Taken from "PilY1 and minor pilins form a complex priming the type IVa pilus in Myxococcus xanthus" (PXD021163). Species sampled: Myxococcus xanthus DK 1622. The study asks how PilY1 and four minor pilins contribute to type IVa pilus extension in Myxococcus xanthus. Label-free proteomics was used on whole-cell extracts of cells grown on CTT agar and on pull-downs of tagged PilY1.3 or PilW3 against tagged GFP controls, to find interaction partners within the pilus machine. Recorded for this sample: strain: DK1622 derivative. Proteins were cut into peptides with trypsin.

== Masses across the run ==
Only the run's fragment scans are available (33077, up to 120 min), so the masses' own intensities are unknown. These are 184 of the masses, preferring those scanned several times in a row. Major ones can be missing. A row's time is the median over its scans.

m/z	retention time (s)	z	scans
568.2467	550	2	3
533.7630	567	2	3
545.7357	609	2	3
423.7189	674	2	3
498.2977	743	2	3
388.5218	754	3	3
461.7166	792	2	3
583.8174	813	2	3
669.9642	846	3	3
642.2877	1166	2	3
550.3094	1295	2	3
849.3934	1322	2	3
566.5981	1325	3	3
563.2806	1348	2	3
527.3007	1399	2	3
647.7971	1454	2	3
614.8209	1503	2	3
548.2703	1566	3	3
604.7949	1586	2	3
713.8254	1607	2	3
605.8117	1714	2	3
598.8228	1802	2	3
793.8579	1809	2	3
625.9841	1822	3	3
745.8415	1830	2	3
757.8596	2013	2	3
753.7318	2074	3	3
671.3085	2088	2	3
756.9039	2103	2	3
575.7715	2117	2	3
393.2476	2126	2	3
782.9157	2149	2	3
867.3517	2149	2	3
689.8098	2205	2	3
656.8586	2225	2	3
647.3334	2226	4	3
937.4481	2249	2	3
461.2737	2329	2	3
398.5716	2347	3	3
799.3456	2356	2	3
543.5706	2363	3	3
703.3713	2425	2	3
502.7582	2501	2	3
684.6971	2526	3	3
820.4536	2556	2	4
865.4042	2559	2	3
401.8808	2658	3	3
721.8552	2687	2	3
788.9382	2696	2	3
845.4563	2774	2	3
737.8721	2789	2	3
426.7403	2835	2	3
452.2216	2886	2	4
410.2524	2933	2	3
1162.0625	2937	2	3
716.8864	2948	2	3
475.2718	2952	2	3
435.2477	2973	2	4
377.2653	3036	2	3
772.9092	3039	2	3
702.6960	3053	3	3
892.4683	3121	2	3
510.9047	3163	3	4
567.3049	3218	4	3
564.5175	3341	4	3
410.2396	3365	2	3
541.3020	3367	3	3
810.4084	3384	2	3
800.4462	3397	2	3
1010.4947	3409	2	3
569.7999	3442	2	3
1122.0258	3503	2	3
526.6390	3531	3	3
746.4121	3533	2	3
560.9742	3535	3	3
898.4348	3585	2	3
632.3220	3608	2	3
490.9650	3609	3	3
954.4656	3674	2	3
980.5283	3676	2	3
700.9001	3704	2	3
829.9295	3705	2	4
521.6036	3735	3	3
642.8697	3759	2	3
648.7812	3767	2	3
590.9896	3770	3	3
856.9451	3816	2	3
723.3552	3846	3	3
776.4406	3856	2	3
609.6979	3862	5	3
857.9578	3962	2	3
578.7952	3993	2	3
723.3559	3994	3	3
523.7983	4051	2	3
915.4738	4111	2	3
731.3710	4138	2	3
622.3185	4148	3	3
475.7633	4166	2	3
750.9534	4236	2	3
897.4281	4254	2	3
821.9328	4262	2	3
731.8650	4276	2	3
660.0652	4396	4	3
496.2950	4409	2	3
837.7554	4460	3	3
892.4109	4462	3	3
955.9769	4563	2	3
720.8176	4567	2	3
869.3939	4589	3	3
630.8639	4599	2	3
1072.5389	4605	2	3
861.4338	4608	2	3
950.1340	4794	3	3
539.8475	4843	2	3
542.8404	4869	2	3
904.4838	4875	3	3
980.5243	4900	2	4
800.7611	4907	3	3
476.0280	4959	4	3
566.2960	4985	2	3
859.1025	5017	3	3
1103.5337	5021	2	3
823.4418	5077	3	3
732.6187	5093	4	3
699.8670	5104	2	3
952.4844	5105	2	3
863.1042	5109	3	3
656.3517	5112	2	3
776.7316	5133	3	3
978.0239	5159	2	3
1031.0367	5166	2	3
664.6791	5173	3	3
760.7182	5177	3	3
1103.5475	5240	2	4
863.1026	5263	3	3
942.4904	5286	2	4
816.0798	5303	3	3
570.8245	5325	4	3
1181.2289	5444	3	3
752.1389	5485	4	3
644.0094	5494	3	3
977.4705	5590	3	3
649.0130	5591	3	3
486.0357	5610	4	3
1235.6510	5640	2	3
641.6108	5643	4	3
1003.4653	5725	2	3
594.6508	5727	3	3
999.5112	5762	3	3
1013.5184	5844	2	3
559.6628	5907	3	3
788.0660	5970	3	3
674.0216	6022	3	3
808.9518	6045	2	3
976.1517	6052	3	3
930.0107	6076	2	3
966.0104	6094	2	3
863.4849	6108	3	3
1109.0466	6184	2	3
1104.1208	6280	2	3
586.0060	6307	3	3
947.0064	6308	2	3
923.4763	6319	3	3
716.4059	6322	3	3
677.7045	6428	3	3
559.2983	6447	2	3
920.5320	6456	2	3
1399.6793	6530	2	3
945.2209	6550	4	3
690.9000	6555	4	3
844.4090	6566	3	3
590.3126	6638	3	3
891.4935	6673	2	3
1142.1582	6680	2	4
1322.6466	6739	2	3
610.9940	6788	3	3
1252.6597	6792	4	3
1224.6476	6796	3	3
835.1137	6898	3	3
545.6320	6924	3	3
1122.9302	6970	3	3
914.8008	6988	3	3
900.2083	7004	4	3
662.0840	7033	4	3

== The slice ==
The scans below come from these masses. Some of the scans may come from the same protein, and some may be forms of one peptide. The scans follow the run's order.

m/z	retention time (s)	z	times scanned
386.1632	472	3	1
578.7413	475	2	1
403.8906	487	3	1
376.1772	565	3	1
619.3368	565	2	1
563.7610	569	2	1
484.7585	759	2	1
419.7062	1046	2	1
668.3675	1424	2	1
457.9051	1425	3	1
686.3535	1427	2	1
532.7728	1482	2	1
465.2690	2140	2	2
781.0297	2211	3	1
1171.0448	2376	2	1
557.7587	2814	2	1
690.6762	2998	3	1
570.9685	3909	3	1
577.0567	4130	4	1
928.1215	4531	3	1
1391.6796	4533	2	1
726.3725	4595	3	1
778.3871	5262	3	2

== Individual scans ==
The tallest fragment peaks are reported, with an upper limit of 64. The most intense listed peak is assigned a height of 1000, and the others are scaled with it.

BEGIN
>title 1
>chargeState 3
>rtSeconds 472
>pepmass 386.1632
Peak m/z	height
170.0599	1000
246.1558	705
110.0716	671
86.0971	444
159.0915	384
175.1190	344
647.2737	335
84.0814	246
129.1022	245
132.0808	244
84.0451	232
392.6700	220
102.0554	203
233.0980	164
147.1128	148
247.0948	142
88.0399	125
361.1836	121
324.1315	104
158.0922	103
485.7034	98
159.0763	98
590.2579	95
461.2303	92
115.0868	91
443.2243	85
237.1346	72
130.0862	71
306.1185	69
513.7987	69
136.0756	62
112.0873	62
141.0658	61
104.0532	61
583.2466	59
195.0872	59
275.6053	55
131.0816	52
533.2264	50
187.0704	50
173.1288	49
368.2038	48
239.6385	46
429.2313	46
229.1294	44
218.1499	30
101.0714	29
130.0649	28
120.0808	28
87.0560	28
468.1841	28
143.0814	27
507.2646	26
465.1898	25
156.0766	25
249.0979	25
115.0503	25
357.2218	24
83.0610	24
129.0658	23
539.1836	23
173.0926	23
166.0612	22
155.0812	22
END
Interpretation: WGEHGGGDDAR - 99%
Peak annotations:
84.0451 → E-H2O immonium
88.0399 → D immonium
102.0554 → E immonium
110.0716 → H immonium
112.0873 → R-NH3 immonium
158.0922 → y(1)-NH3
159.0915 → W immonium
175.1190 → y(1)
229.1294 → y(2)-NH3
246.1558 → y(2)
306.1185 → int GEH-H2O
324.1315 → int GEH
361.1836 → y(3)
392.6700 → y(8)^2+
485.7034 → y(10)^2+
533.2264 → y(5)
590.2579 → y(6)
647.2737 → y(7)

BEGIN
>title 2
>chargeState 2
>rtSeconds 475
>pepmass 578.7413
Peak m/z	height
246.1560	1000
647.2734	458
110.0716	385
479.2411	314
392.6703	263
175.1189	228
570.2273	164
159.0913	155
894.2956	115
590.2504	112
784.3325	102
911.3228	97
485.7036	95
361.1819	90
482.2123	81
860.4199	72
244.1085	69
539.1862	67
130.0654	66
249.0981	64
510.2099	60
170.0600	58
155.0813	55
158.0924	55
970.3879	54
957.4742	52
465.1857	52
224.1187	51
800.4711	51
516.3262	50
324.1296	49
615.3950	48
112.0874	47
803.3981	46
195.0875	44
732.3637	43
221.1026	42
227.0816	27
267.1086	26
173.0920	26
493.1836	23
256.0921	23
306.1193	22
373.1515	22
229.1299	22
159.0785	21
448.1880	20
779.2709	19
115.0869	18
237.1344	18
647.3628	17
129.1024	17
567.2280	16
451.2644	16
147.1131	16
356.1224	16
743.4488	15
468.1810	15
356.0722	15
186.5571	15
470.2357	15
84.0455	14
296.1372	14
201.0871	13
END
Same neutral mass as scan 1, at another charge and at about the same time. Shared peaks include that scan's y(1), y(2), y(3), y(6), y(7), y(8)^2+ and y(10)^2+.
Interpretation: WGEHGGGDDAR - 99%
Peak annotations:
84.0455 → E-H2O immonium
110.0716 → H immonium
112.0874 → R-NH3 immonium
158.0924 → y(1)-NH3
159.0913 → W immonium
175.1189 → y(1)
195.0875 → int HG
229.1299 → y(2)-NH3
244.1085 → b(2)
246.1560 → y(2)
249.0981 → int EH-H2O
267.1086 → int EH
306.1193 → int GEH-H2O
324.1296 → int GEH
361.1819 → y(3)
373.1515 → b(3)
392.6703 → y(8)^2+
448.1880 → y(9)-H2O^2+
482.2123 → a(4)
485.7036 → y(10)^2+
510.2099 → b(4)
567.2280 → b(5)
570.2273 → precursor-NH3^2+
590.2504 → y(6)
647.2734 → y(7)
784.3325 → y(8)
911.3228 → b(9)
970.3879 → y(10)
Probably co-isolated: AEPGAGQTAAER [z=2] - b(2) 201.0871, y(7) 732.3637, y(8) 803.3981, y(9) 860.4199, y(10) 957.4742

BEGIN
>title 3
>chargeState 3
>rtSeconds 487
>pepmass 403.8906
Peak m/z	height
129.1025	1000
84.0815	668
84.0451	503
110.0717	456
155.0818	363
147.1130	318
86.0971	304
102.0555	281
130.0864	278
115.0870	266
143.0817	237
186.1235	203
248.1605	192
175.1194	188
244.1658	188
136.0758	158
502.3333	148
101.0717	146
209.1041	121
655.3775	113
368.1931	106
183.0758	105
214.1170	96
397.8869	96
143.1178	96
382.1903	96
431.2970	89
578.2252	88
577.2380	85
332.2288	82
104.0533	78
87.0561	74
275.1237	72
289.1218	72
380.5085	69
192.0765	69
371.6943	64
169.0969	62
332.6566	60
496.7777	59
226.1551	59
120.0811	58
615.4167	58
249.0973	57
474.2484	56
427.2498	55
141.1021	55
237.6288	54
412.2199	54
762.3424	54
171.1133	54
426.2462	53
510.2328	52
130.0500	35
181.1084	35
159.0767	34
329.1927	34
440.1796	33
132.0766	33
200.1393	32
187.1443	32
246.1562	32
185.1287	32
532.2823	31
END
Interpretation: QAEEHLAVGKK - 99%
Peak annotations:
84.0451 → E-H2O immonium
84.0815 → K-NH3 immonium
86.0971 → L/I immonium
101.0717 → a(1)
102.0555 → E immonium
110.0717 → H immonium
129.1025 → y(1)-H2O
130.0864 → y(1)-NH3
147.1130 → y(1)
183.0758 → b(2)-NH3
289.1218 → b(5)-H2O^2+
332.2288 → y(3)
397.8869 → precursor-H2O^3+
431.2970 → y(4)
440.1796 → b(4)-H2O
496.7777 → y(9)-H2O^2+
502.3333 → y(5)
532.2823 → b(10)^2+
577.2380 → b(5)-H2O
578.2252 → b(5)-NH3
615.4167 → y(6)
762.3424 → b(7)-NH3

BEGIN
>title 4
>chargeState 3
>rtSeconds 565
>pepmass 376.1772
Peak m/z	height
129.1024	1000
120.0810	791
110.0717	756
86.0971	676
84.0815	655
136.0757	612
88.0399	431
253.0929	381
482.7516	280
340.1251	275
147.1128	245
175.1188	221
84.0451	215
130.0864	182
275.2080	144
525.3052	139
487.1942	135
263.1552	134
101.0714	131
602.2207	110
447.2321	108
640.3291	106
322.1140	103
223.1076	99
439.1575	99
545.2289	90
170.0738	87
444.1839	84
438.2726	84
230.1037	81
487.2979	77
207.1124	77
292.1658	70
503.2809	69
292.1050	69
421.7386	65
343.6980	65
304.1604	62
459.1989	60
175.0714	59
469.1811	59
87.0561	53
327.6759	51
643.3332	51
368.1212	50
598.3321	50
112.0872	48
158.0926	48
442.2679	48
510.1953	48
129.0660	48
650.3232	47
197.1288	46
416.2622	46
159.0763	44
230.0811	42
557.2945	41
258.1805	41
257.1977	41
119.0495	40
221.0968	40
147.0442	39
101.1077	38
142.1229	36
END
Interpretation: HDSFDSYKK - 99%
Peak annotations:
84.0815 → K-NH3 immonium
88.0399 → D immonium
101.1077 → K immonium
110.0717 → H immonium
120.0810 → F immonium
129.1024 → y(1)-H2O
130.0864 → y(1)-NH3
136.0757 → Y immonium
147.1128 → y(1)
253.0929 → b(2)
257.1977 → y(2)-H2O
258.1805 → y(2)-NH3
263.1552 → y(4)^2+
275.2080 → y(2)
292.1658 → int YK
322.1140 → b(3)-H2O
340.1251 → b(3)
438.2726 → y(3)
459.1989 → a(4)
469.1811 → b(4)-H2O
487.1942 → b(4)
525.3052 → y(4)
602.2207 → b(5)
640.3291 → y(5)

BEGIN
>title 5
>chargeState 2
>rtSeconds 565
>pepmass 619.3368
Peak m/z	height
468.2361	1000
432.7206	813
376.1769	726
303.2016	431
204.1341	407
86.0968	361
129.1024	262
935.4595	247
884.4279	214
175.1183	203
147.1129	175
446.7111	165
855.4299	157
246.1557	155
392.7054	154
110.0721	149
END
Interpretation: RQAEEHLAVGK - 99%
Peak annotations:
86.0968 → L/I immonium
110.0721 → H immonium
129.1024 → y(1)-H2O
147.1129 → y(1)
204.1341 → y(2)
303.2016 → y(3)
376.1769 → b(6)^2+
432.7206 → b(7)^2+
468.2361 → b(8)^2+
935.4595 → b(8)

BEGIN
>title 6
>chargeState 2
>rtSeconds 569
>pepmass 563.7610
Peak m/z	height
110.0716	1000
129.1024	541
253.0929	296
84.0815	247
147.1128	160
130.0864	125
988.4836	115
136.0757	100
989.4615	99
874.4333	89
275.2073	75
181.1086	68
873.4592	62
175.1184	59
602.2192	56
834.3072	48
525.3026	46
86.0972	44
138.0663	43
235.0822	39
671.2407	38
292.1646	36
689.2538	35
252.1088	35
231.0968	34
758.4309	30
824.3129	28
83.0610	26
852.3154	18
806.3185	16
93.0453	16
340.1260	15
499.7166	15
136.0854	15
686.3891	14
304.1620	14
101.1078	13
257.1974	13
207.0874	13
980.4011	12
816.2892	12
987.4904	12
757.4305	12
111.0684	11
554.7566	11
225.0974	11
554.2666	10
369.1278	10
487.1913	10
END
Same neutral mass as scan 4, at another charge and at about the same time. Recurring here: that scan's b(2), b(3), b(4), b(5), y(1), y(2) and y(4).
Interpretation: HDSFDSYKK - 99%
Peak annotations:
84.0815 → K-NH3 immonium
101.1078 → K immonium
110.0716 → H immonium
129.1024 → y(1)-H2O
130.0864 → y(1)-NH3
136.0757 → Y immonium
147.1128 → y(1)
225.0974 → a(2)
235.0822 → b(2)-H2O
253.0929 → b(2)
257.1974 → y(2)-H2O
275.2073 → y(2)
292.1646 → int YK
340.1260 → b(3)
487.1913 → b(4)
525.3026 → y(4)
554.7566 → precursor-H2O^2+
602.2192 → b(5)
671.2407 → b(6)-H2O
689.2538 → b(6)
834.3072 → b(7)-H2O
852.3154 → b(7)
874.4333 → y(7)
980.4011 → b(8)
989.4615 → y(8)

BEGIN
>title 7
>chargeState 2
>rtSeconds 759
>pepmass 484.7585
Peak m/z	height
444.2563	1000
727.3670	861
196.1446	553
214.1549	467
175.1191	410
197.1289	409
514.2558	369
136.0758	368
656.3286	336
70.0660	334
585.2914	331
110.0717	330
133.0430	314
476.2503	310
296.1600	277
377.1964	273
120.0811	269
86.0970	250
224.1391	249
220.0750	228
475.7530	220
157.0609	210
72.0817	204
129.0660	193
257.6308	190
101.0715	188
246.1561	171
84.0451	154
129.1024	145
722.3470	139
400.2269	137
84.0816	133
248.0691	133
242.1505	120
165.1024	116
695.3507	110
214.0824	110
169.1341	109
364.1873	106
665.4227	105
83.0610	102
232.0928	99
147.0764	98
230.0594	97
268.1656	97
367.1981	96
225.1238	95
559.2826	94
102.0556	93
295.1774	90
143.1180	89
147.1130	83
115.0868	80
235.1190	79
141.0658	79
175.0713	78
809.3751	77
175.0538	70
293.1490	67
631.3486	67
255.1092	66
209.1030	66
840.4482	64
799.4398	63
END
Interpretation: QLAAAHMAR - 99%
Peak annotations:
84.0451 → Q-NH3 immonium
86.0970 → L/I immonium
101.0715 → a(1)
110.0717 → H immonium
175.1191 → y(1)
209.1030 → int AH
214.1549 → a(2)
224.1391 → b(2)-H2O
225.1238 → b(2)-NH3
242.1505 → b(2)
246.1561 → y(2)
257.6308 → y(4)^2+
293.1490 → y(5)^2+
295.1774 → b(3)-H2O
296.1600 → b(3)-NH3
364.1873 → y(7)^2+
367.1981 → b(4)-NH3
377.1964 → y(3)
475.7530 → precursor-H2O^2+
476.2503 → precursor-NH3^2+
514.2558 → y(4)
585.2914 → y(5)
656.3286 → y(6)
727.3670 → y(7)
840.4482 → y(8)

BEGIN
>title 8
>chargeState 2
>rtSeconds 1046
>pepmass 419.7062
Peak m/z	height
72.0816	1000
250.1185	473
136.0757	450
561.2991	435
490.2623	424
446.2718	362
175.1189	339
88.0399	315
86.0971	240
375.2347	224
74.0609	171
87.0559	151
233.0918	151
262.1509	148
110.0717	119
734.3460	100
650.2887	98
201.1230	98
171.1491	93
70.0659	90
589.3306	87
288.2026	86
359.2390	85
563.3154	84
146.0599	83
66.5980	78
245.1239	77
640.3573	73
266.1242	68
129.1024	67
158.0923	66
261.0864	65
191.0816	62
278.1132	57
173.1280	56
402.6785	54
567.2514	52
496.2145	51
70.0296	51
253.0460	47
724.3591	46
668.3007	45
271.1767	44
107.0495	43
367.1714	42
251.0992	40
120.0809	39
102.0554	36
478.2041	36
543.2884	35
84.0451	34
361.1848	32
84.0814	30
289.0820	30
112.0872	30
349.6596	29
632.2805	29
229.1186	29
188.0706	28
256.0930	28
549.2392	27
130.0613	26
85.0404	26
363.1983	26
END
Interpretation: NYDSALR - 99%
Peak annotations:
86.0971 → L/I immonium
87.0559 → a(1)
88.0399 → D immonium
112.0872 → R-NH3 immonium
136.0757 → Y immonium
158.0923 → y(1)-NH3
175.1189 → y(1)
250.1185 → a(2)
261.0864 → b(2)-NH3
271.1767 → y(2)-NH3
278.1132 → b(2)
288.2026 → y(2)
359.2390 → y(3)
446.2718 → y(4)
543.2884 → y(5)-H2O
561.2991 → y(5)
724.3591 → y(6)

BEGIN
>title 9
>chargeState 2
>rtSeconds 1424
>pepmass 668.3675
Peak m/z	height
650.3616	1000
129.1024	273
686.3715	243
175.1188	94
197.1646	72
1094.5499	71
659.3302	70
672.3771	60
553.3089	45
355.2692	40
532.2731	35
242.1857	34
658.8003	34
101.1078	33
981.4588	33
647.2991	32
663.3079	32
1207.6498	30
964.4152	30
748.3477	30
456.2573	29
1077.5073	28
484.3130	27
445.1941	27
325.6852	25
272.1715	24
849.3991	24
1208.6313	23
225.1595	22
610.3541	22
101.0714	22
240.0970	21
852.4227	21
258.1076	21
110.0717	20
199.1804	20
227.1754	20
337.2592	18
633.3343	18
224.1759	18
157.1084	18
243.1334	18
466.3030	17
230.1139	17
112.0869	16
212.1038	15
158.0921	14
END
Interpretation: KLLESDPPPSPR - 99%
Peak annotations:
101.1078 → a(1)
112.0869 → R-NH3 immonium
157.1084 → y(1)-H2O
158.0921 → y(1)-NH3
175.1188 → y(1)
199.1804 → int LL-CO
224.1759 → b(2)-H2O
225.1595 → b(2)-NH3
227.1754 → int LL
242.1857 → b(2)
243.1334 → int LE
272.1715 → y(2)
325.6852 → y(6)^2+
337.2592 → b(3)-H2O
355.2692 → b(3)
445.1941 → int LESD
456.2573 → y(4)
466.3030 → b(4)-H2O
484.3130 → b(4)
553.3089 → y(5)
633.3343 → y(6)-NH3
650.3616 → y(6)
686.3715 → b(6)
852.4227 → y(8)
981.4588 → y(9)
1077.5073 → y(10)-NH3
1094.5499 → y(10)

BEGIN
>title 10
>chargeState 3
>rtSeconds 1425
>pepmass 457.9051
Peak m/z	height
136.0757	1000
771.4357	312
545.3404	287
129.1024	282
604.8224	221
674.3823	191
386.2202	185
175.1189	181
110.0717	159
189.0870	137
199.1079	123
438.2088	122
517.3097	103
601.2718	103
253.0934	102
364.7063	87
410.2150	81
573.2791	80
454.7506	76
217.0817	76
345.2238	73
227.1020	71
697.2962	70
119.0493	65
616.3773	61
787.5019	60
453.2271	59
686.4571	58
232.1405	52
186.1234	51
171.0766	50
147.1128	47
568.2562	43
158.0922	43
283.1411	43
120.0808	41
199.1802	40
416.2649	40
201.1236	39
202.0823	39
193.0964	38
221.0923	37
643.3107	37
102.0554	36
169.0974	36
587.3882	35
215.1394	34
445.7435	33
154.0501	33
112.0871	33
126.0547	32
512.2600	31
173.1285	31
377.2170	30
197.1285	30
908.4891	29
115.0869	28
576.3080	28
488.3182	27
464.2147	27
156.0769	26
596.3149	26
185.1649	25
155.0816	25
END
Interpretation: YGKDHPESLLGR - 99%
Peak annotations:
102.0554 → E immonium
110.0717 → H immonium
112.0871 → R-NH3 immonium
136.0757 → Y immonium
158.0922 → y(1)-NH3
173.1285 → int SL-CO
175.1189 → y(1)
186.1234 → int GK
189.0870 → int ES-CO
193.0964 → a(2)
199.1079 → int PE-CO
201.1236 → int SL
217.0817 → int ES
221.0923 → b(2)
227.1020 → int PE
232.1405 → y(2)
253.0934 → int DH
345.2238 → y(3)
377.2170 → y(7)-H2O^2+
386.2202 → y(7)^2+
438.2088 → int GKDH
445.7435 → y(8)-H2O^2+
454.7506 → y(8)^2+
464.2147 → b(4)
512.2600 → y(9)^2+
545.3404 → y(5)
573.2791 → a(5)
576.3080 → y(10)^2+
596.3149 → y(11)-NH3^2+
601.2718 → b(5)
604.8224 → y(11)^2+
674.3823 → y(6)
771.4357 → y(7)
908.4891 → y(8)

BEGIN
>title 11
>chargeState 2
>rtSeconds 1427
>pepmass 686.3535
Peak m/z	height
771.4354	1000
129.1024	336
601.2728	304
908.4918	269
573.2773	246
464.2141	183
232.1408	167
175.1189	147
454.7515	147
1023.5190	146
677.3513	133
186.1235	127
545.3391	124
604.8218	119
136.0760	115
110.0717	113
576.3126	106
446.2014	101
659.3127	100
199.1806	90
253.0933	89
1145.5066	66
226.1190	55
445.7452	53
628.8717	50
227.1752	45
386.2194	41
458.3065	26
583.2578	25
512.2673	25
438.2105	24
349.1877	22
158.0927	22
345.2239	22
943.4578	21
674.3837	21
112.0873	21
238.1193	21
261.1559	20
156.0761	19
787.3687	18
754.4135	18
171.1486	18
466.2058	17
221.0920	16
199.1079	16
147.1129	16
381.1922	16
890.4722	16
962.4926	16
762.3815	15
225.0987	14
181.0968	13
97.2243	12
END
The same neutral mass as scan 10, in a different charge state and at about the same time. The peaks in common include scan 10's y(6), y(7), y(7)^2+, y(8), y(8)^2+, y(9)^2+, y(10)^2+ and y(11)^2+.
Interpretation: YGKDHPESLLGR - 99%
Peak annotations:
110.0717 → H immonium
112.0873 → R-NH3 immonium
136.0760 → Y immonium
158.0927 → y(1)-NH3
175.1189 → y(1)
186.1235 → int GK
199.1806 → int LL-CO
221.0920 → b(2)
225.0987 → int DH-CO
227.1752 → int LL
232.1408 → y(2)
253.0933 → int DH
345.2239 → y(3)
349.1877 → b(3)
386.2194 → y(7)^2+
438.2105 → int GKDH
445.7452 → y(8)-H2O^2+
446.2014 → b(4)-H2O
454.7515 → y(8)^2+
458.3065 → y(4)
464.2141 → b(4)
512.2673 → y(9)^2+
545.3391 → y(5)
573.2773 → a(5)
576.3126 → y(10)^2+
583.2578 → b(5)-H2O
601.2728 → b(5)
604.8218 → y(11)^2+
674.3837 → y(6)
677.3513 → precursor-H2O^2+
754.4135 → y(7)-NH3
771.4354 → y(7)
908.4918 → y(8)
1023.5190 → y(9)

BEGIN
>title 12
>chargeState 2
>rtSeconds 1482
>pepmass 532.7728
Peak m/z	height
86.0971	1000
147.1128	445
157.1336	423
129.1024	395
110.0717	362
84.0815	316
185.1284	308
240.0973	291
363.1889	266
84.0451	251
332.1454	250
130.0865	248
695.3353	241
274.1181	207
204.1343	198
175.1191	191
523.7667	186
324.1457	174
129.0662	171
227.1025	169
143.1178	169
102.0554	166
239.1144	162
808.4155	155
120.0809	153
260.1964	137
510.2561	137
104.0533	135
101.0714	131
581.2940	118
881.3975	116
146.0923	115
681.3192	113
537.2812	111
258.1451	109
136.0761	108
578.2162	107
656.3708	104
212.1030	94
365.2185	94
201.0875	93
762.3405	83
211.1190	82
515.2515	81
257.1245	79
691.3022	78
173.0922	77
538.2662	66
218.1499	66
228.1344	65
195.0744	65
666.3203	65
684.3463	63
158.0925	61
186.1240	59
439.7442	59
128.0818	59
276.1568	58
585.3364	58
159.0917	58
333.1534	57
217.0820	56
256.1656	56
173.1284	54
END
Interpretation: QQINAFSEK - 90%; or [Gln->pyro-Glu]-QAEEHLAVGK - 5%
Peak annotations under the best match:
84.0451 → E-H2O immonium
84.0815 → K-NH3 immonium
86.0971 → L/I immonium
101.0714 → a(1)
102.0554 → E immonium
120.0809 → F immonium
129.1024 → y(1)-H2O
130.0865 → y(1)-NH3
147.1128 → y(1)
239.1144 → b(2)-H2O
240.0973 → b(2)-NH3
257.1245 → b(2)
258.1451 → y(2)-H2O
276.1568 → y(2)
333.1534 → int NAF
363.1889 → y(3)
510.2561 → y(4)
523.7667 → precursor-H2O^2+
537.2812 → b(5)-H2O
538.2662 → b(5)-NH3
581.2940 → y(5)
684.3463 → b(6)-H2O
695.3353 → y(6)
808.4155 → y(7)
Probably co-isolated: ALAESGGDFAK [z=2] - b(2) 185.1284, y(2) 218.1499, b(3) 256.1656, y(3) 365.2185, y(7) 681.3192, y(9) 881.3975

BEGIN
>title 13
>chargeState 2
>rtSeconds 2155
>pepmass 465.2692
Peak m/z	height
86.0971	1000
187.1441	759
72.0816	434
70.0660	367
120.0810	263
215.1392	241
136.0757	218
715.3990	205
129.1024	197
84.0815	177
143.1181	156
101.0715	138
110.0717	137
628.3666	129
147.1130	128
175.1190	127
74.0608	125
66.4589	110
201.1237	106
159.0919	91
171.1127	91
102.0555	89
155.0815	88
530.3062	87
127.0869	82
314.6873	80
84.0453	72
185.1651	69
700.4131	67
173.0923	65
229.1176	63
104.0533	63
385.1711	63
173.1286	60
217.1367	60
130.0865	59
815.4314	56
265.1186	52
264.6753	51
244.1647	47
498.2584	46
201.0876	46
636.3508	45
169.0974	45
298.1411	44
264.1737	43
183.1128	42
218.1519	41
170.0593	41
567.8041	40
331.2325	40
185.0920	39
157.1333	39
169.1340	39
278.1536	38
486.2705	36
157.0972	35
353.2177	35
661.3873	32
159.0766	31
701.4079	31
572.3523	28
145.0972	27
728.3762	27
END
Interpretation: TLSPAELAK - 99%
Peak annotations:
70.0660 → P immonium
74.0608 → a(1)
84.0453 → E-H2O immonium
84.0815 → K-NH3 immonium
86.0971 → L/I immonium
102.0555 → E immonium
129.1024 → y(1)-H2O
130.0865 → y(1)-NH3
147.1130 → y(1)
157.0972 → int SP-CO
169.0974 → int PA
173.0923 → int AE-CO
185.0920 → int SP
187.1441 → a(2)
201.0876 → int AE
201.1237 → y(2)-NH3
215.1392 → b(2)
218.1519 → y(2)
298.1411 → int PAE
314.6873 → y(6)^2+
331.2325 → y(3)
385.1711 → int SPAE
628.3666 → y(6)
715.3990 → y(7)

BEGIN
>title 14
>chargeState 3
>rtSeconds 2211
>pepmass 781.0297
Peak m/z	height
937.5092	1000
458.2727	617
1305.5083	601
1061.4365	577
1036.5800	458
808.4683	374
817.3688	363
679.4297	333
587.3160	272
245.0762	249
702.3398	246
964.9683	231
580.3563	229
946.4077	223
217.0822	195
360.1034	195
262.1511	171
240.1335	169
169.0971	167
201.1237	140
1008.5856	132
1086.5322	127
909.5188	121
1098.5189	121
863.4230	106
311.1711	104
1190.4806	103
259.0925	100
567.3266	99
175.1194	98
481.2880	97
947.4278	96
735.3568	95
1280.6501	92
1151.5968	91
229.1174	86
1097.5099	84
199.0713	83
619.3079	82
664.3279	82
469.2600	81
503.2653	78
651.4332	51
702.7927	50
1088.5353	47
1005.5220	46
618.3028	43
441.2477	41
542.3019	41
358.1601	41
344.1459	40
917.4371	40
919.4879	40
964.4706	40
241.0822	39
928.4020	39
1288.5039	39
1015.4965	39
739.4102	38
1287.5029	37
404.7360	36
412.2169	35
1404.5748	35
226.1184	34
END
Interpretation: RPQVVVEEVDEDEDDEPVSR - 99%
Peak annotations:
175.1194 → y(1)
201.1237 → int VE-CO
217.0822 → int DE-CO
226.1184 → int PQ
229.1174 → int VE
241.0822 → int EE-H2O
245.0762 → int DE
259.0925 → int EE
262.1511 → y(2)
344.1459 → int EVD
358.1601 → int VEE
360.1034 → int DED
404.7360 → b(7)^2+
441.2477 → y(4)-NH3
458.2727 → y(4)
469.2600 → b(8)^2+
481.2880 → b(4)
580.3563 → b(5)
587.3160 → y(5)
651.4332 → a(6)
679.4297 → b(6)
702.3398 → y(6)
702.7927 → y(12)^2+
808.4683 → b(7)
817.3688 → y(7)
909.5188 → a(8)
928.4020 → y(8)-H2O
937.5092 → b(8)
946.4077 → y(8)
1008.5856 → a(9)
1036.5800 → b(9)
1061.4365 → y(9)
1151.5968 → b(10)
1190.4806 → y(10)
1280.6501 → b(11)
1287.5029 → y(11)-H2O
1288.5039 → y(11)-H2O isotope
1305.5083 → y(11)
1404.5748 → y(12)

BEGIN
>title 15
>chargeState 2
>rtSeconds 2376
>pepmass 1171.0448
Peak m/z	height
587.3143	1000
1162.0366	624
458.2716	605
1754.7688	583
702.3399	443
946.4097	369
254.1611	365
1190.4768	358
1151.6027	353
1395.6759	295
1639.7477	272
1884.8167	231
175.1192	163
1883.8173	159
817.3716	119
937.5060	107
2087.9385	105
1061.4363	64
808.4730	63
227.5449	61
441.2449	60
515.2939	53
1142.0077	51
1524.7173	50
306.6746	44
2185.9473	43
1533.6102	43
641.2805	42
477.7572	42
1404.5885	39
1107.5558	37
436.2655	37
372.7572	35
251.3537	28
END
The same neutral mass as scan 14, in a different charge state, but 3 min later. Shared peaks include that scan's y(4), y(5), y(6), y(7), y(8), y(9), y(10) and y(12).
Interpretation: RPQVVVEEVDEDEDDEPVSR - 99%
Peak annotations:
175.1192 → y(1)
254.1611 → b(2)
441.2449 → y(4)-NH3
458.2716 → y(4)
587.3143 → y(5)
702.3399 → y(6)
808.4730 → b(7)
817.3716 → y(7)
937.5060 → b(8)
946.4097 → y(8)
1061.4363 → y(9)
1151.6027 → b(10)
1162.0366 → precursor-H2O^2+
1190.4768 → y(10)
1395.6759 → b(12)
1404.5885 → y(12)
1524.7173 → b(13)
1533.6102 → y(13)
1639.7477 → b(14)
1754.7688 → b(15)
1883.8173 → b(16)
1884.8167 → b(16) isotope
2087.9385 → y(18)

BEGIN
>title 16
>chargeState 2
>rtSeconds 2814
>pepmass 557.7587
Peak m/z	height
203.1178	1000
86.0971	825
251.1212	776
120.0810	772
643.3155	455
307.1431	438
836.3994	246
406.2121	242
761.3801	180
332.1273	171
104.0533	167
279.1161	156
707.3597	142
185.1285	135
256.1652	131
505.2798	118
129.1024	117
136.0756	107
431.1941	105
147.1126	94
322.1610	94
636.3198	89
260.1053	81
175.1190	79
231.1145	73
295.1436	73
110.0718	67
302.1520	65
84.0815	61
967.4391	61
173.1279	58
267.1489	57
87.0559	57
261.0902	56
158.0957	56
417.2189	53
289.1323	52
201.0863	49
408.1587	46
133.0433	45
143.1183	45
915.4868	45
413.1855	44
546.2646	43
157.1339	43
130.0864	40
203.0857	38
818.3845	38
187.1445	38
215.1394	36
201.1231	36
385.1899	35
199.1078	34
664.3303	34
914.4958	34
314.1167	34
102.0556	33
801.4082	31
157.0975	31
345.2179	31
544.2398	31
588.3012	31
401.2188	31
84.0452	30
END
Interpretation: FMEAMVVC[Carbamidomethyl]K - 99%
Peak annotations:
84.0452 → E-H2O immonium
84.0815 → K-NH3 immonium
102.0556 → E immonium
104.0533 → M immonium
120.0810 → F immonium
129.1024 → y(1)-H2O
130.0864 → y(1)-NH3
133.0433 → C(cam) immonium
147.1126 → y(1)
201.0863 → int EA
203.0857 → int AM
231.1145 → int MV
251.1212 → a(2)
260.1053 → int VC[Carbamidomethyl]
261.0902 → int ME
279.1161 → b(2)
289.1323 → y(2)-H2O
302.1520 → int AMV
307.1431 → y(2)
314.1167 → int MEA-H2O
332.1273 → int MEA
401.2188 → int AMVV
406.2121 → y(3)
408.1587 → b(3)
431.1941 → int EAMV
505.2798 → y(4)
636.3198 → y(5)
707.3597 → y(6)
818.3845 → y(7)-H2O
836.3994 → y(7)
967.4391 → y(8)
Probably co-isolated: ITGTTNVNLIPENQR [z=3] - y(1) 175.1190, b(2) 215.1394, y(3) 417.2189, y(4) 546.2646, b(6) 588.3012, y(5) 643.3155, b(8) 801.4082, b(9) 914.4958

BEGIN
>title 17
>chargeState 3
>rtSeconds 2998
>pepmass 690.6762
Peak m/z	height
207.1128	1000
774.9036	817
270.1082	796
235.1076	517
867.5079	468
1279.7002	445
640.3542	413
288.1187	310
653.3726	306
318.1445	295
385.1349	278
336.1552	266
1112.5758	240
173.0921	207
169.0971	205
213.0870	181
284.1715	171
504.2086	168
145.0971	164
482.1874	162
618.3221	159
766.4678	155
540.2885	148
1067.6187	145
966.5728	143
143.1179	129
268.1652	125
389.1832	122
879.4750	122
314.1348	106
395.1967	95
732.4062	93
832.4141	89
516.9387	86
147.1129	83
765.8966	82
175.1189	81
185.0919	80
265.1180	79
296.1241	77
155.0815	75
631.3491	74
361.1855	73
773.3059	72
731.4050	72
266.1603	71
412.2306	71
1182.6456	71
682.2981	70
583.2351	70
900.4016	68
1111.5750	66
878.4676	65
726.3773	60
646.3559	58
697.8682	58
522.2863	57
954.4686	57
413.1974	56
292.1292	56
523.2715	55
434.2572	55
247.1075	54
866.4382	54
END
Interpretation: AYTADPGDPDTVTLLQQHK - 99%
Peak annotations:
145.0971 → int TA-CO
147.1129 → y(1)
155.0815 → int PG
173.0921 → int TA
185.0919 → int DP-CO
207.1128 → a(2)
213.0870 → int DP
235.1076 → b(2)
247.1075 → int YT-H2O
265.1180 → int YT
266.1603 → y(2)-H2O
270.1082 → int DPG
284.1715 → y(2)
288.1187 → int TAD
296.1241 → int PDT-H2O
314.1348 → int PDT
318.1445 → b(3)-H2O
336.1552 → b(3)
385.1349 → int DPGD
389.1832 → b(4)-H2O
412.2306 → y(3)
434.2572 → y(7)^2+
482.1874 → int PGDPD
504.2086 → b(5)-H2O
540.2885 → y(4)
583.2351 → int PGDPDT
631.3491 → y(11)-H2O^2+
640.3542 → y(11)^2+
653.3726 → y(5)
697.8682 → y(12)^2+
726.3773 → y(13)^2+
765.8966 → y(14)-H2O^2+
773.3059 → b(8)-H2O
774.9036 → y(14)^2+
832.4141 → y(15)^2+
867.5079 → y(7)
966.5728 → y(8)
1067.6187 → y(9)
1182.6456 → y(10)
1279.7002 → y(11)

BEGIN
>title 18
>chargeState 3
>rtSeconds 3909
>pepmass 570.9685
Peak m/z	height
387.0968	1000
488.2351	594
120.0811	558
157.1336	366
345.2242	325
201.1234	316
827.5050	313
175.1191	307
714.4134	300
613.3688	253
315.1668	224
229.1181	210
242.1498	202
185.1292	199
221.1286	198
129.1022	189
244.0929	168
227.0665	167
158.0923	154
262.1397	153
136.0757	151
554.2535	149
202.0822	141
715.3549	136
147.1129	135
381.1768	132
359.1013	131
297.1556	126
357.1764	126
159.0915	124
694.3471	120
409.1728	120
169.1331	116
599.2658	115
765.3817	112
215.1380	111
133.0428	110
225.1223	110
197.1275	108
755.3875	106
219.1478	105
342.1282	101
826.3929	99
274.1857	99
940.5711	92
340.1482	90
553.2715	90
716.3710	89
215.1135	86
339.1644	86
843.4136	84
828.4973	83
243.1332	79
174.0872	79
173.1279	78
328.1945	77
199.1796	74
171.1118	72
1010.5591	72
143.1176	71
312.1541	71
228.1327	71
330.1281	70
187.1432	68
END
Interpretation: ALEEALGALQVQPEDK - 90%
Peak annotations:
129.1022 → y(1)-H2O
147.1129 → y(1)
157.1336 → a(2)
185.1292 → b(2)
262.1397 → y(2)
488.2351 → y(4)
599.2658 → y(5)-NH3
715.3549 → y(6)
755.3875 → b(8)
826.3929 → y(7)-NH3
843.4136 → y(7)

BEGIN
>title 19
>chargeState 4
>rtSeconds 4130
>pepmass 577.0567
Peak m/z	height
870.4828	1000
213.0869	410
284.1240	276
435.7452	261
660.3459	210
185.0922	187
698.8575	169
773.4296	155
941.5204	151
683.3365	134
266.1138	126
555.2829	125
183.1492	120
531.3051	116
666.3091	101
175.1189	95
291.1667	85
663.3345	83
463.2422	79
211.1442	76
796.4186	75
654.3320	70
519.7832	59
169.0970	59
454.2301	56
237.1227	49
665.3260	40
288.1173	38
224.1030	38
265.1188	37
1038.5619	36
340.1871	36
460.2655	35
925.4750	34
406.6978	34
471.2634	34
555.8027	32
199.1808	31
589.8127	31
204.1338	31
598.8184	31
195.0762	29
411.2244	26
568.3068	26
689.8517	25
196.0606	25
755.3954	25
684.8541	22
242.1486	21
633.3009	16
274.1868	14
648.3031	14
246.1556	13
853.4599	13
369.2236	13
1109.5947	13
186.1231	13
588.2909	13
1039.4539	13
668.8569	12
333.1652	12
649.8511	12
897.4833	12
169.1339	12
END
Interpretation: KSGDLSSHLIASEALIQTYSGK - 99%
Peak annotations:
186.1231 → y(2)-H2O
204.1338 → y(2)
288.1173 → int ASE
291.1667 → y(3)
333.1652 → y(6)-H2O^2+
406.6978 → b(8)^2+
454.2301 → y(4)
463.2422 → b(9)^2+
519.7832 → b(10)^2+
555.2829 → y(5)
588.2909 → b(6)
589.8127 → b(12)-H2O^2+
598.8184 → b(12)^2+
654.3320 → b(13)-H2O^2+
663.3345 → b(13)^2+
665.3260 → y(6)-H2O
666.3091 → y(6)-NH3
683.3365 → y(6)
689.8517 → b(14)-H2O^2+
698.8575 → b(14)^2+
755.3954 → b(15)^2+
796.4186 → y(7)
897.4833 → a(9)
925.4750 → b(9)
1038.5619 → b(10)
1109.5947 → b(11)

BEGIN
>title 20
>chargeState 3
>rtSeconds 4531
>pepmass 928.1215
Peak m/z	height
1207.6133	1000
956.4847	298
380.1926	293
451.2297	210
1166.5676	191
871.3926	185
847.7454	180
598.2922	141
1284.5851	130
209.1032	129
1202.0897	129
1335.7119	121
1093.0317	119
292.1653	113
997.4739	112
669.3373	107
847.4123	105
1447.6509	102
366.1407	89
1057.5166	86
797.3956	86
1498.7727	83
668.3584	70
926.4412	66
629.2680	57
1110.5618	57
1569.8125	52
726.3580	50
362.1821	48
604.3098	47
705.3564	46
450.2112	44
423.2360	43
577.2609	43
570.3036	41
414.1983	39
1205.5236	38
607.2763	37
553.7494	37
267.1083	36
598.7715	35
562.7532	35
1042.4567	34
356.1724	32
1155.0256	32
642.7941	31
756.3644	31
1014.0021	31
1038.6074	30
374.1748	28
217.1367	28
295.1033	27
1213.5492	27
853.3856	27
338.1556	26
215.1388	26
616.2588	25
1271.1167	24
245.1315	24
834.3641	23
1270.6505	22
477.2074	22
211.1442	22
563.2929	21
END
Interpretation: LEHAFASDPSSAAYKPLAEAYLSMGR - 99%
Peak annotations:
209.1032 → int HA
211.1442 → int PL
215.1388 → a(2)
267.1083 → int EH
292.1653 → int YK
356.1724 → int HAF
362.1821 → b(3)-H2O
380.1926 → b(3)
414.1983 → int PSSAA
423.2360 → a(4)
450.2112 → y(4)
451.2297 → b(4)
562.7532 → b(11)-H2O^2+
563.2929 → y(5)
570.3036 → a(5)
577.2609 → int PSSAAY
598.2922 → b(5)
604.3098 → y(11)^2+
607.2763 → b(12)^2+
642.7941 → b(13)^2+
668.3584 → y(12)^2+
669.3373 → b(6)
726.3580 → y(6)
756.3644 → b(7)
797.3956 → y(7)
847.4123 → y(24)^3+
847.7454 → y(24)^3+ isotope
853.3856 → b(8)-H2O
871.3926 → b(8)
926.4412 → y(8)
956.4847 → y(18)^2+
997.4739 → y(9)
1014.0021 → y(19)^2+
1057.5166 → y(20)^2+
1093.0317 → y(21)^2+
1110.5618 → y(10)
1166.5676 → y(22)^2+
1202.0897 → y(23)^2+
1207.6133 → y(11)
1213.5492 → b(12)
1284.5851 → b(13)
1335.7119 → y(12)
1447.6509 → b(14)
1498.7727 → y(13)
1569.8125 → y(14)

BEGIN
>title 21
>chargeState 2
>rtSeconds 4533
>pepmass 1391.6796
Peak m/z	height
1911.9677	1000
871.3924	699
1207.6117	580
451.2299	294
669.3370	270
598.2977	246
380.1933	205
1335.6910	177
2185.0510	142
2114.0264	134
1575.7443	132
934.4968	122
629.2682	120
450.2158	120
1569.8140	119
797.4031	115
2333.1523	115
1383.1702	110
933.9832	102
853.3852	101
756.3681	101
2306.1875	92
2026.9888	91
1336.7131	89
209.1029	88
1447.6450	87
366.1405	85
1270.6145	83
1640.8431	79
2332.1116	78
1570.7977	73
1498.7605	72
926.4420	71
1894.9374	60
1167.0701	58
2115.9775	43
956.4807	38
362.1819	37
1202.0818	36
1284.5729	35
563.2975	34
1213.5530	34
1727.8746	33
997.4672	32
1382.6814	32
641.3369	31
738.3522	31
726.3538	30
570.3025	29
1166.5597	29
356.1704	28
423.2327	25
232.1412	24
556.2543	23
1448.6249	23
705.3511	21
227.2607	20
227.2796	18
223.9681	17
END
Same neutral mass as scan 20, at another charge and at about the same time. The peaks in common include scan 20's y(9), y(11), y(12), y(13), y(14), y(18)^2+, y(22)^2+ and y(23)^2+.
Interpretation: LEHAFASDPSSAAYKPLAEAYLSMGR - 99%
Peak annotations:
209.1029 → int HA
232.1412 → y(2)
356.1704 → int HAF
362.1819 → b(3)-H2O
380.1933 → b(3)
423.2327 → a(4)
450.2158 → y(4)
451.2299 → b(4)
563.2975 → y(5)
570.3025 → a(5)
598.2977 → b(5)
641.3369 → a(6)
669.3370 → b(6)
726.3538 → y(6)
738.3522 → b(7)-H2O
756.3681 → b(7)
797.4031 → y(7)
853.3852 → b(8)-H2O
871.3924 → b(8)
926.4420 → y(8)
956.4807 → y(18)^2+
997.4672 → y(9)
1166.5597 → y(22)^2+
1167.0701 → b(22)^2+
1202.0818 → y(23)^2+
1207.6117 → y(11)
1213.5530 → b(12)
1270.6145 → y(24)^2+
1284.5729 → b(13)
1335.6910 → y(12)
1382.6814 → precursor-H2O^2+
1383.1702 → precursor-NH3^2+
1447.6450 → b(14)
1498.7605 → y(13)
1569.8140 → y(14)
1575.7443 → b(15)
1640.8431 → y(15)
1727.8746 → y(16)
1894.9374 → y(18)-NH3
1911.9677 → y(18)
2026.9888 → y(19)
2114.0264 → y(20)
2185.0510 → y(21)
2332.1116 → y(22)
2333.1523 → b(22)

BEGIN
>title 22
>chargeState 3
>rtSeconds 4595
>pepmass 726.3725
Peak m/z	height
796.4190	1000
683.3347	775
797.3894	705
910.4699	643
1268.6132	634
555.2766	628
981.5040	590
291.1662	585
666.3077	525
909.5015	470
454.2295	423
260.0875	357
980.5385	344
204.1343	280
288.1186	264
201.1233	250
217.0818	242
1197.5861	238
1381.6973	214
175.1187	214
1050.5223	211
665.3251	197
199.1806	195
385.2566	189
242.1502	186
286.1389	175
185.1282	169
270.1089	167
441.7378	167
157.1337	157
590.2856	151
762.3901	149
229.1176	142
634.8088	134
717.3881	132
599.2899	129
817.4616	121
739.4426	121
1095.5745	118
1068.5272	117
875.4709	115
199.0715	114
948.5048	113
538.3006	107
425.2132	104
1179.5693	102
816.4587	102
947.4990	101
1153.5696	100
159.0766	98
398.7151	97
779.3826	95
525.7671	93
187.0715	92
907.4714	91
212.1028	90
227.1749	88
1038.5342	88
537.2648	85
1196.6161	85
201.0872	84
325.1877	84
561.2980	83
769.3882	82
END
Against scan 19, the neutral mass is about 128.10 Da lighter. Recurring here: that scan's y(2), y(3), y(4), y(5), y(6) and y(7). Moved by the same mass, divided by the ion's charge: scan 19's b(10) to 910.4699 (b(9) here), b(11) to 981.5040 (b(10) here), b(13)^2+ to 599.2899 (b(12)^2+ here), b(14)^2+ to 634.8088 (b(13)^2+ here).
Interpretation: SGDLSSHLIASEALIQTYSGK - 99%
Peak annotations:
157.1337 → int IA-CO
159.0766 → int AS
185.1282 → int IA
199.0715 → int SE-H2O
199.1806 → int LI-CO
201.0872 → int EA
201.1233 → int LS
204.1343 → y(2)
217.0818 → int SE
227.1749 → int LI
242.1502 → int IQ
260.0875 → b(3)
270.1089 → int ASE-H2O
286.1389 → int GDL
288.1186 → int ASE
291.1662 → y(3)
398.7151 → y(7)^2+
425.2132 → int LSSH
454.2295 → y(4)
525.7671 → b(11)-H2O^2+
537.2648 → y(5)-H2O
555.2766 → y(5)
590.2856 → b(12)-H2O^2+
599.2899 → b(12)^2+
634.8088 → b(13)^2+
665.3251 → y(6)-H2O
666.3077 → y(6)-NH3
683.3347 → y(6)
796.4190 → y(7)
909.5015 → y(8)
910.4699 → b(9)
980.5385 → y(9)
981.5040 → b(10)
1050.5223 → b(11)-H2O
1068.5272 → b(11)
1179.5693 → b(12)-H2O
1196.6161 → y(11)
1268.6132 → b(13)
1381.6973 → b(14)
Probably co-isolated: DLADYIQFGASPR [z=2] - y(1) 175.1187, b(2) 229.1176, y(7) 762.3901, y(8) 875.4709, y(9) 1038.5342, y(10) 1153.5696

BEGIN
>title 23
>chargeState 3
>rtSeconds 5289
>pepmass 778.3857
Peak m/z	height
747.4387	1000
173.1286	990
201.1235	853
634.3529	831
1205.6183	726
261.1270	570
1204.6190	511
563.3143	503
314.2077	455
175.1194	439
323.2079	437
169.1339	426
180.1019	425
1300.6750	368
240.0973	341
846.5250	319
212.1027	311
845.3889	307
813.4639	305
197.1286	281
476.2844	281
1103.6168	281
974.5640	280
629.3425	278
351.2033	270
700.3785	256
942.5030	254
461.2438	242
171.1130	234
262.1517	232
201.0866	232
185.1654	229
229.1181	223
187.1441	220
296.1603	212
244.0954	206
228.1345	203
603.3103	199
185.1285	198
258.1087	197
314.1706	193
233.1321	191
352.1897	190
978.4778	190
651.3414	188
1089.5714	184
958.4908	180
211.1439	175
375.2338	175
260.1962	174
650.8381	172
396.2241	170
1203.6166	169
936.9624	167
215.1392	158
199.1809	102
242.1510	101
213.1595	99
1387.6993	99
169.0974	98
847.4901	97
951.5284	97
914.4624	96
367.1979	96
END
Interpretation: SLLM[Oxidation]LEQDSPNFELAHTMLK - 99%
Peak annotations:
173.1286 → a(2)
201.1235 → b(2)
260.1962 → y(2)
296.1603 → int ELA-H2O
314.1706 → int ELA
314.2077 → b(3)
461.2438 → b(4)
629.3425 → y(5)
650.8381 → y(11)^2+
651.3414 → y(11)^2+ isotope
700.3785 → y(6)
813.4639 → y(7)
936.9624 → y(16)^2+
942.5030 → y(8)
1089.5714 → y(9)
1203.6166 → y(10)
1300.6750 → y(11)
1387.6993 → y(12)

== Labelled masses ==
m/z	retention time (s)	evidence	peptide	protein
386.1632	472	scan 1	WGEHGGGDDAR	Tetratricopeptide repeat protein (Q1D1K3)
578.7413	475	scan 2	WGEHGGGDDAR	Tetratricopeptide repeat protein (Q1D1K3)
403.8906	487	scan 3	QAEEHLAVGKK	Tetratricopeptide repeat protein (Q1D1K3)
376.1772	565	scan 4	HDSFDSYKK	Tetratricopeptide repeat protein (Q1D1K3)
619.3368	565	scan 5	RQAEEHLAVGK	Tetratricopeptide repeat protein (Q1D1K3)
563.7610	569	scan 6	HDSFDSYKK	Tetratricopeptide repeat protein (Q1D1K3)
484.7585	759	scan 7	QLAAAHMAR	Tetratricopeptide repeat protein (Q1D1K3)
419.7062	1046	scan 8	NYDSALR	Tetratricopeptide repeat protein (Q1D1K3)
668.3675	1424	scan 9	KLLESDPPPSPR	Tetratricopeptide repeat protein (Q1D1K3)
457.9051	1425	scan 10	YGKDHPESLLGR	Tetratricopeptide repeat protein (Q1D1K3)
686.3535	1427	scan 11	YGKDHPESLLGR	Tetratricopeptide repeat protein (Q1D1K3)
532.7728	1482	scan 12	QQINAFSEK	Adenylate cyclase (Q1D5D7)
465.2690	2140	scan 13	TLSPAELAK	Tetratricopeptide repeat protein (Q1D1K3)
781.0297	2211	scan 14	RPQVVVEEVDEDEDDEPVSR	Tetratricopeptide repeat protein (Q1D1K3)
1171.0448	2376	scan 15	RPQVVVEEVDEDEDDEPVSR	Tetratricopeptide repeat protein (Q1D1K3)
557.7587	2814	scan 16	FMEAMVVC[Carbamidomethyl]K	Tetratricopeptide repeat protein (Q1D1K3)
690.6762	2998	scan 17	AYTADPGDPDTVTLLQQHK	Tetratricopeptide repeat protein (Q1D1K3)
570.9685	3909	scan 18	ALEEALGALQVQPEDK	Tetratricopeptide repeat protein (Q1D1K3)
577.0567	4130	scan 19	KSGDLSSHLIASEALIQTYSGK	Tetratricopeptide repeat protein (Q1D1K3)
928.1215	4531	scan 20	LEHAFASDPSSAAYKPLAEAYLSMGR	Tetratricopeptide repeat protein (Q1D1K3)
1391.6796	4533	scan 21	LEHAFASDPSSAAYKPLAEAYLSMGR	Tetratricopeptide repeat protein (Q1D1K3)
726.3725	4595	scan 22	SGDLSSHLIASEALIQTYSGK	Tetratricopeptide repeat protein (Q1D1K3)
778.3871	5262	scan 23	SLLM[Oxidation]LEQDSPNFELAHTMLK	Tetratricopeptide repeat protein (Q1D1K3)

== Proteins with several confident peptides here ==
- Scans 1, 2, 3, 4, 5, 6, 7, 8, 9, 10, 11, 13, 14, 15, 16, 17, 18, 19, 20, 21, 22 and 23: 17 peptides of Tetratricopeptide repeat protein (MXAN_5319, Q1D1K3). These scans cover residues 62-105, 134-149, 175-193, 272-291, 346-354, 384-427 and 506-565 of its 841 residues.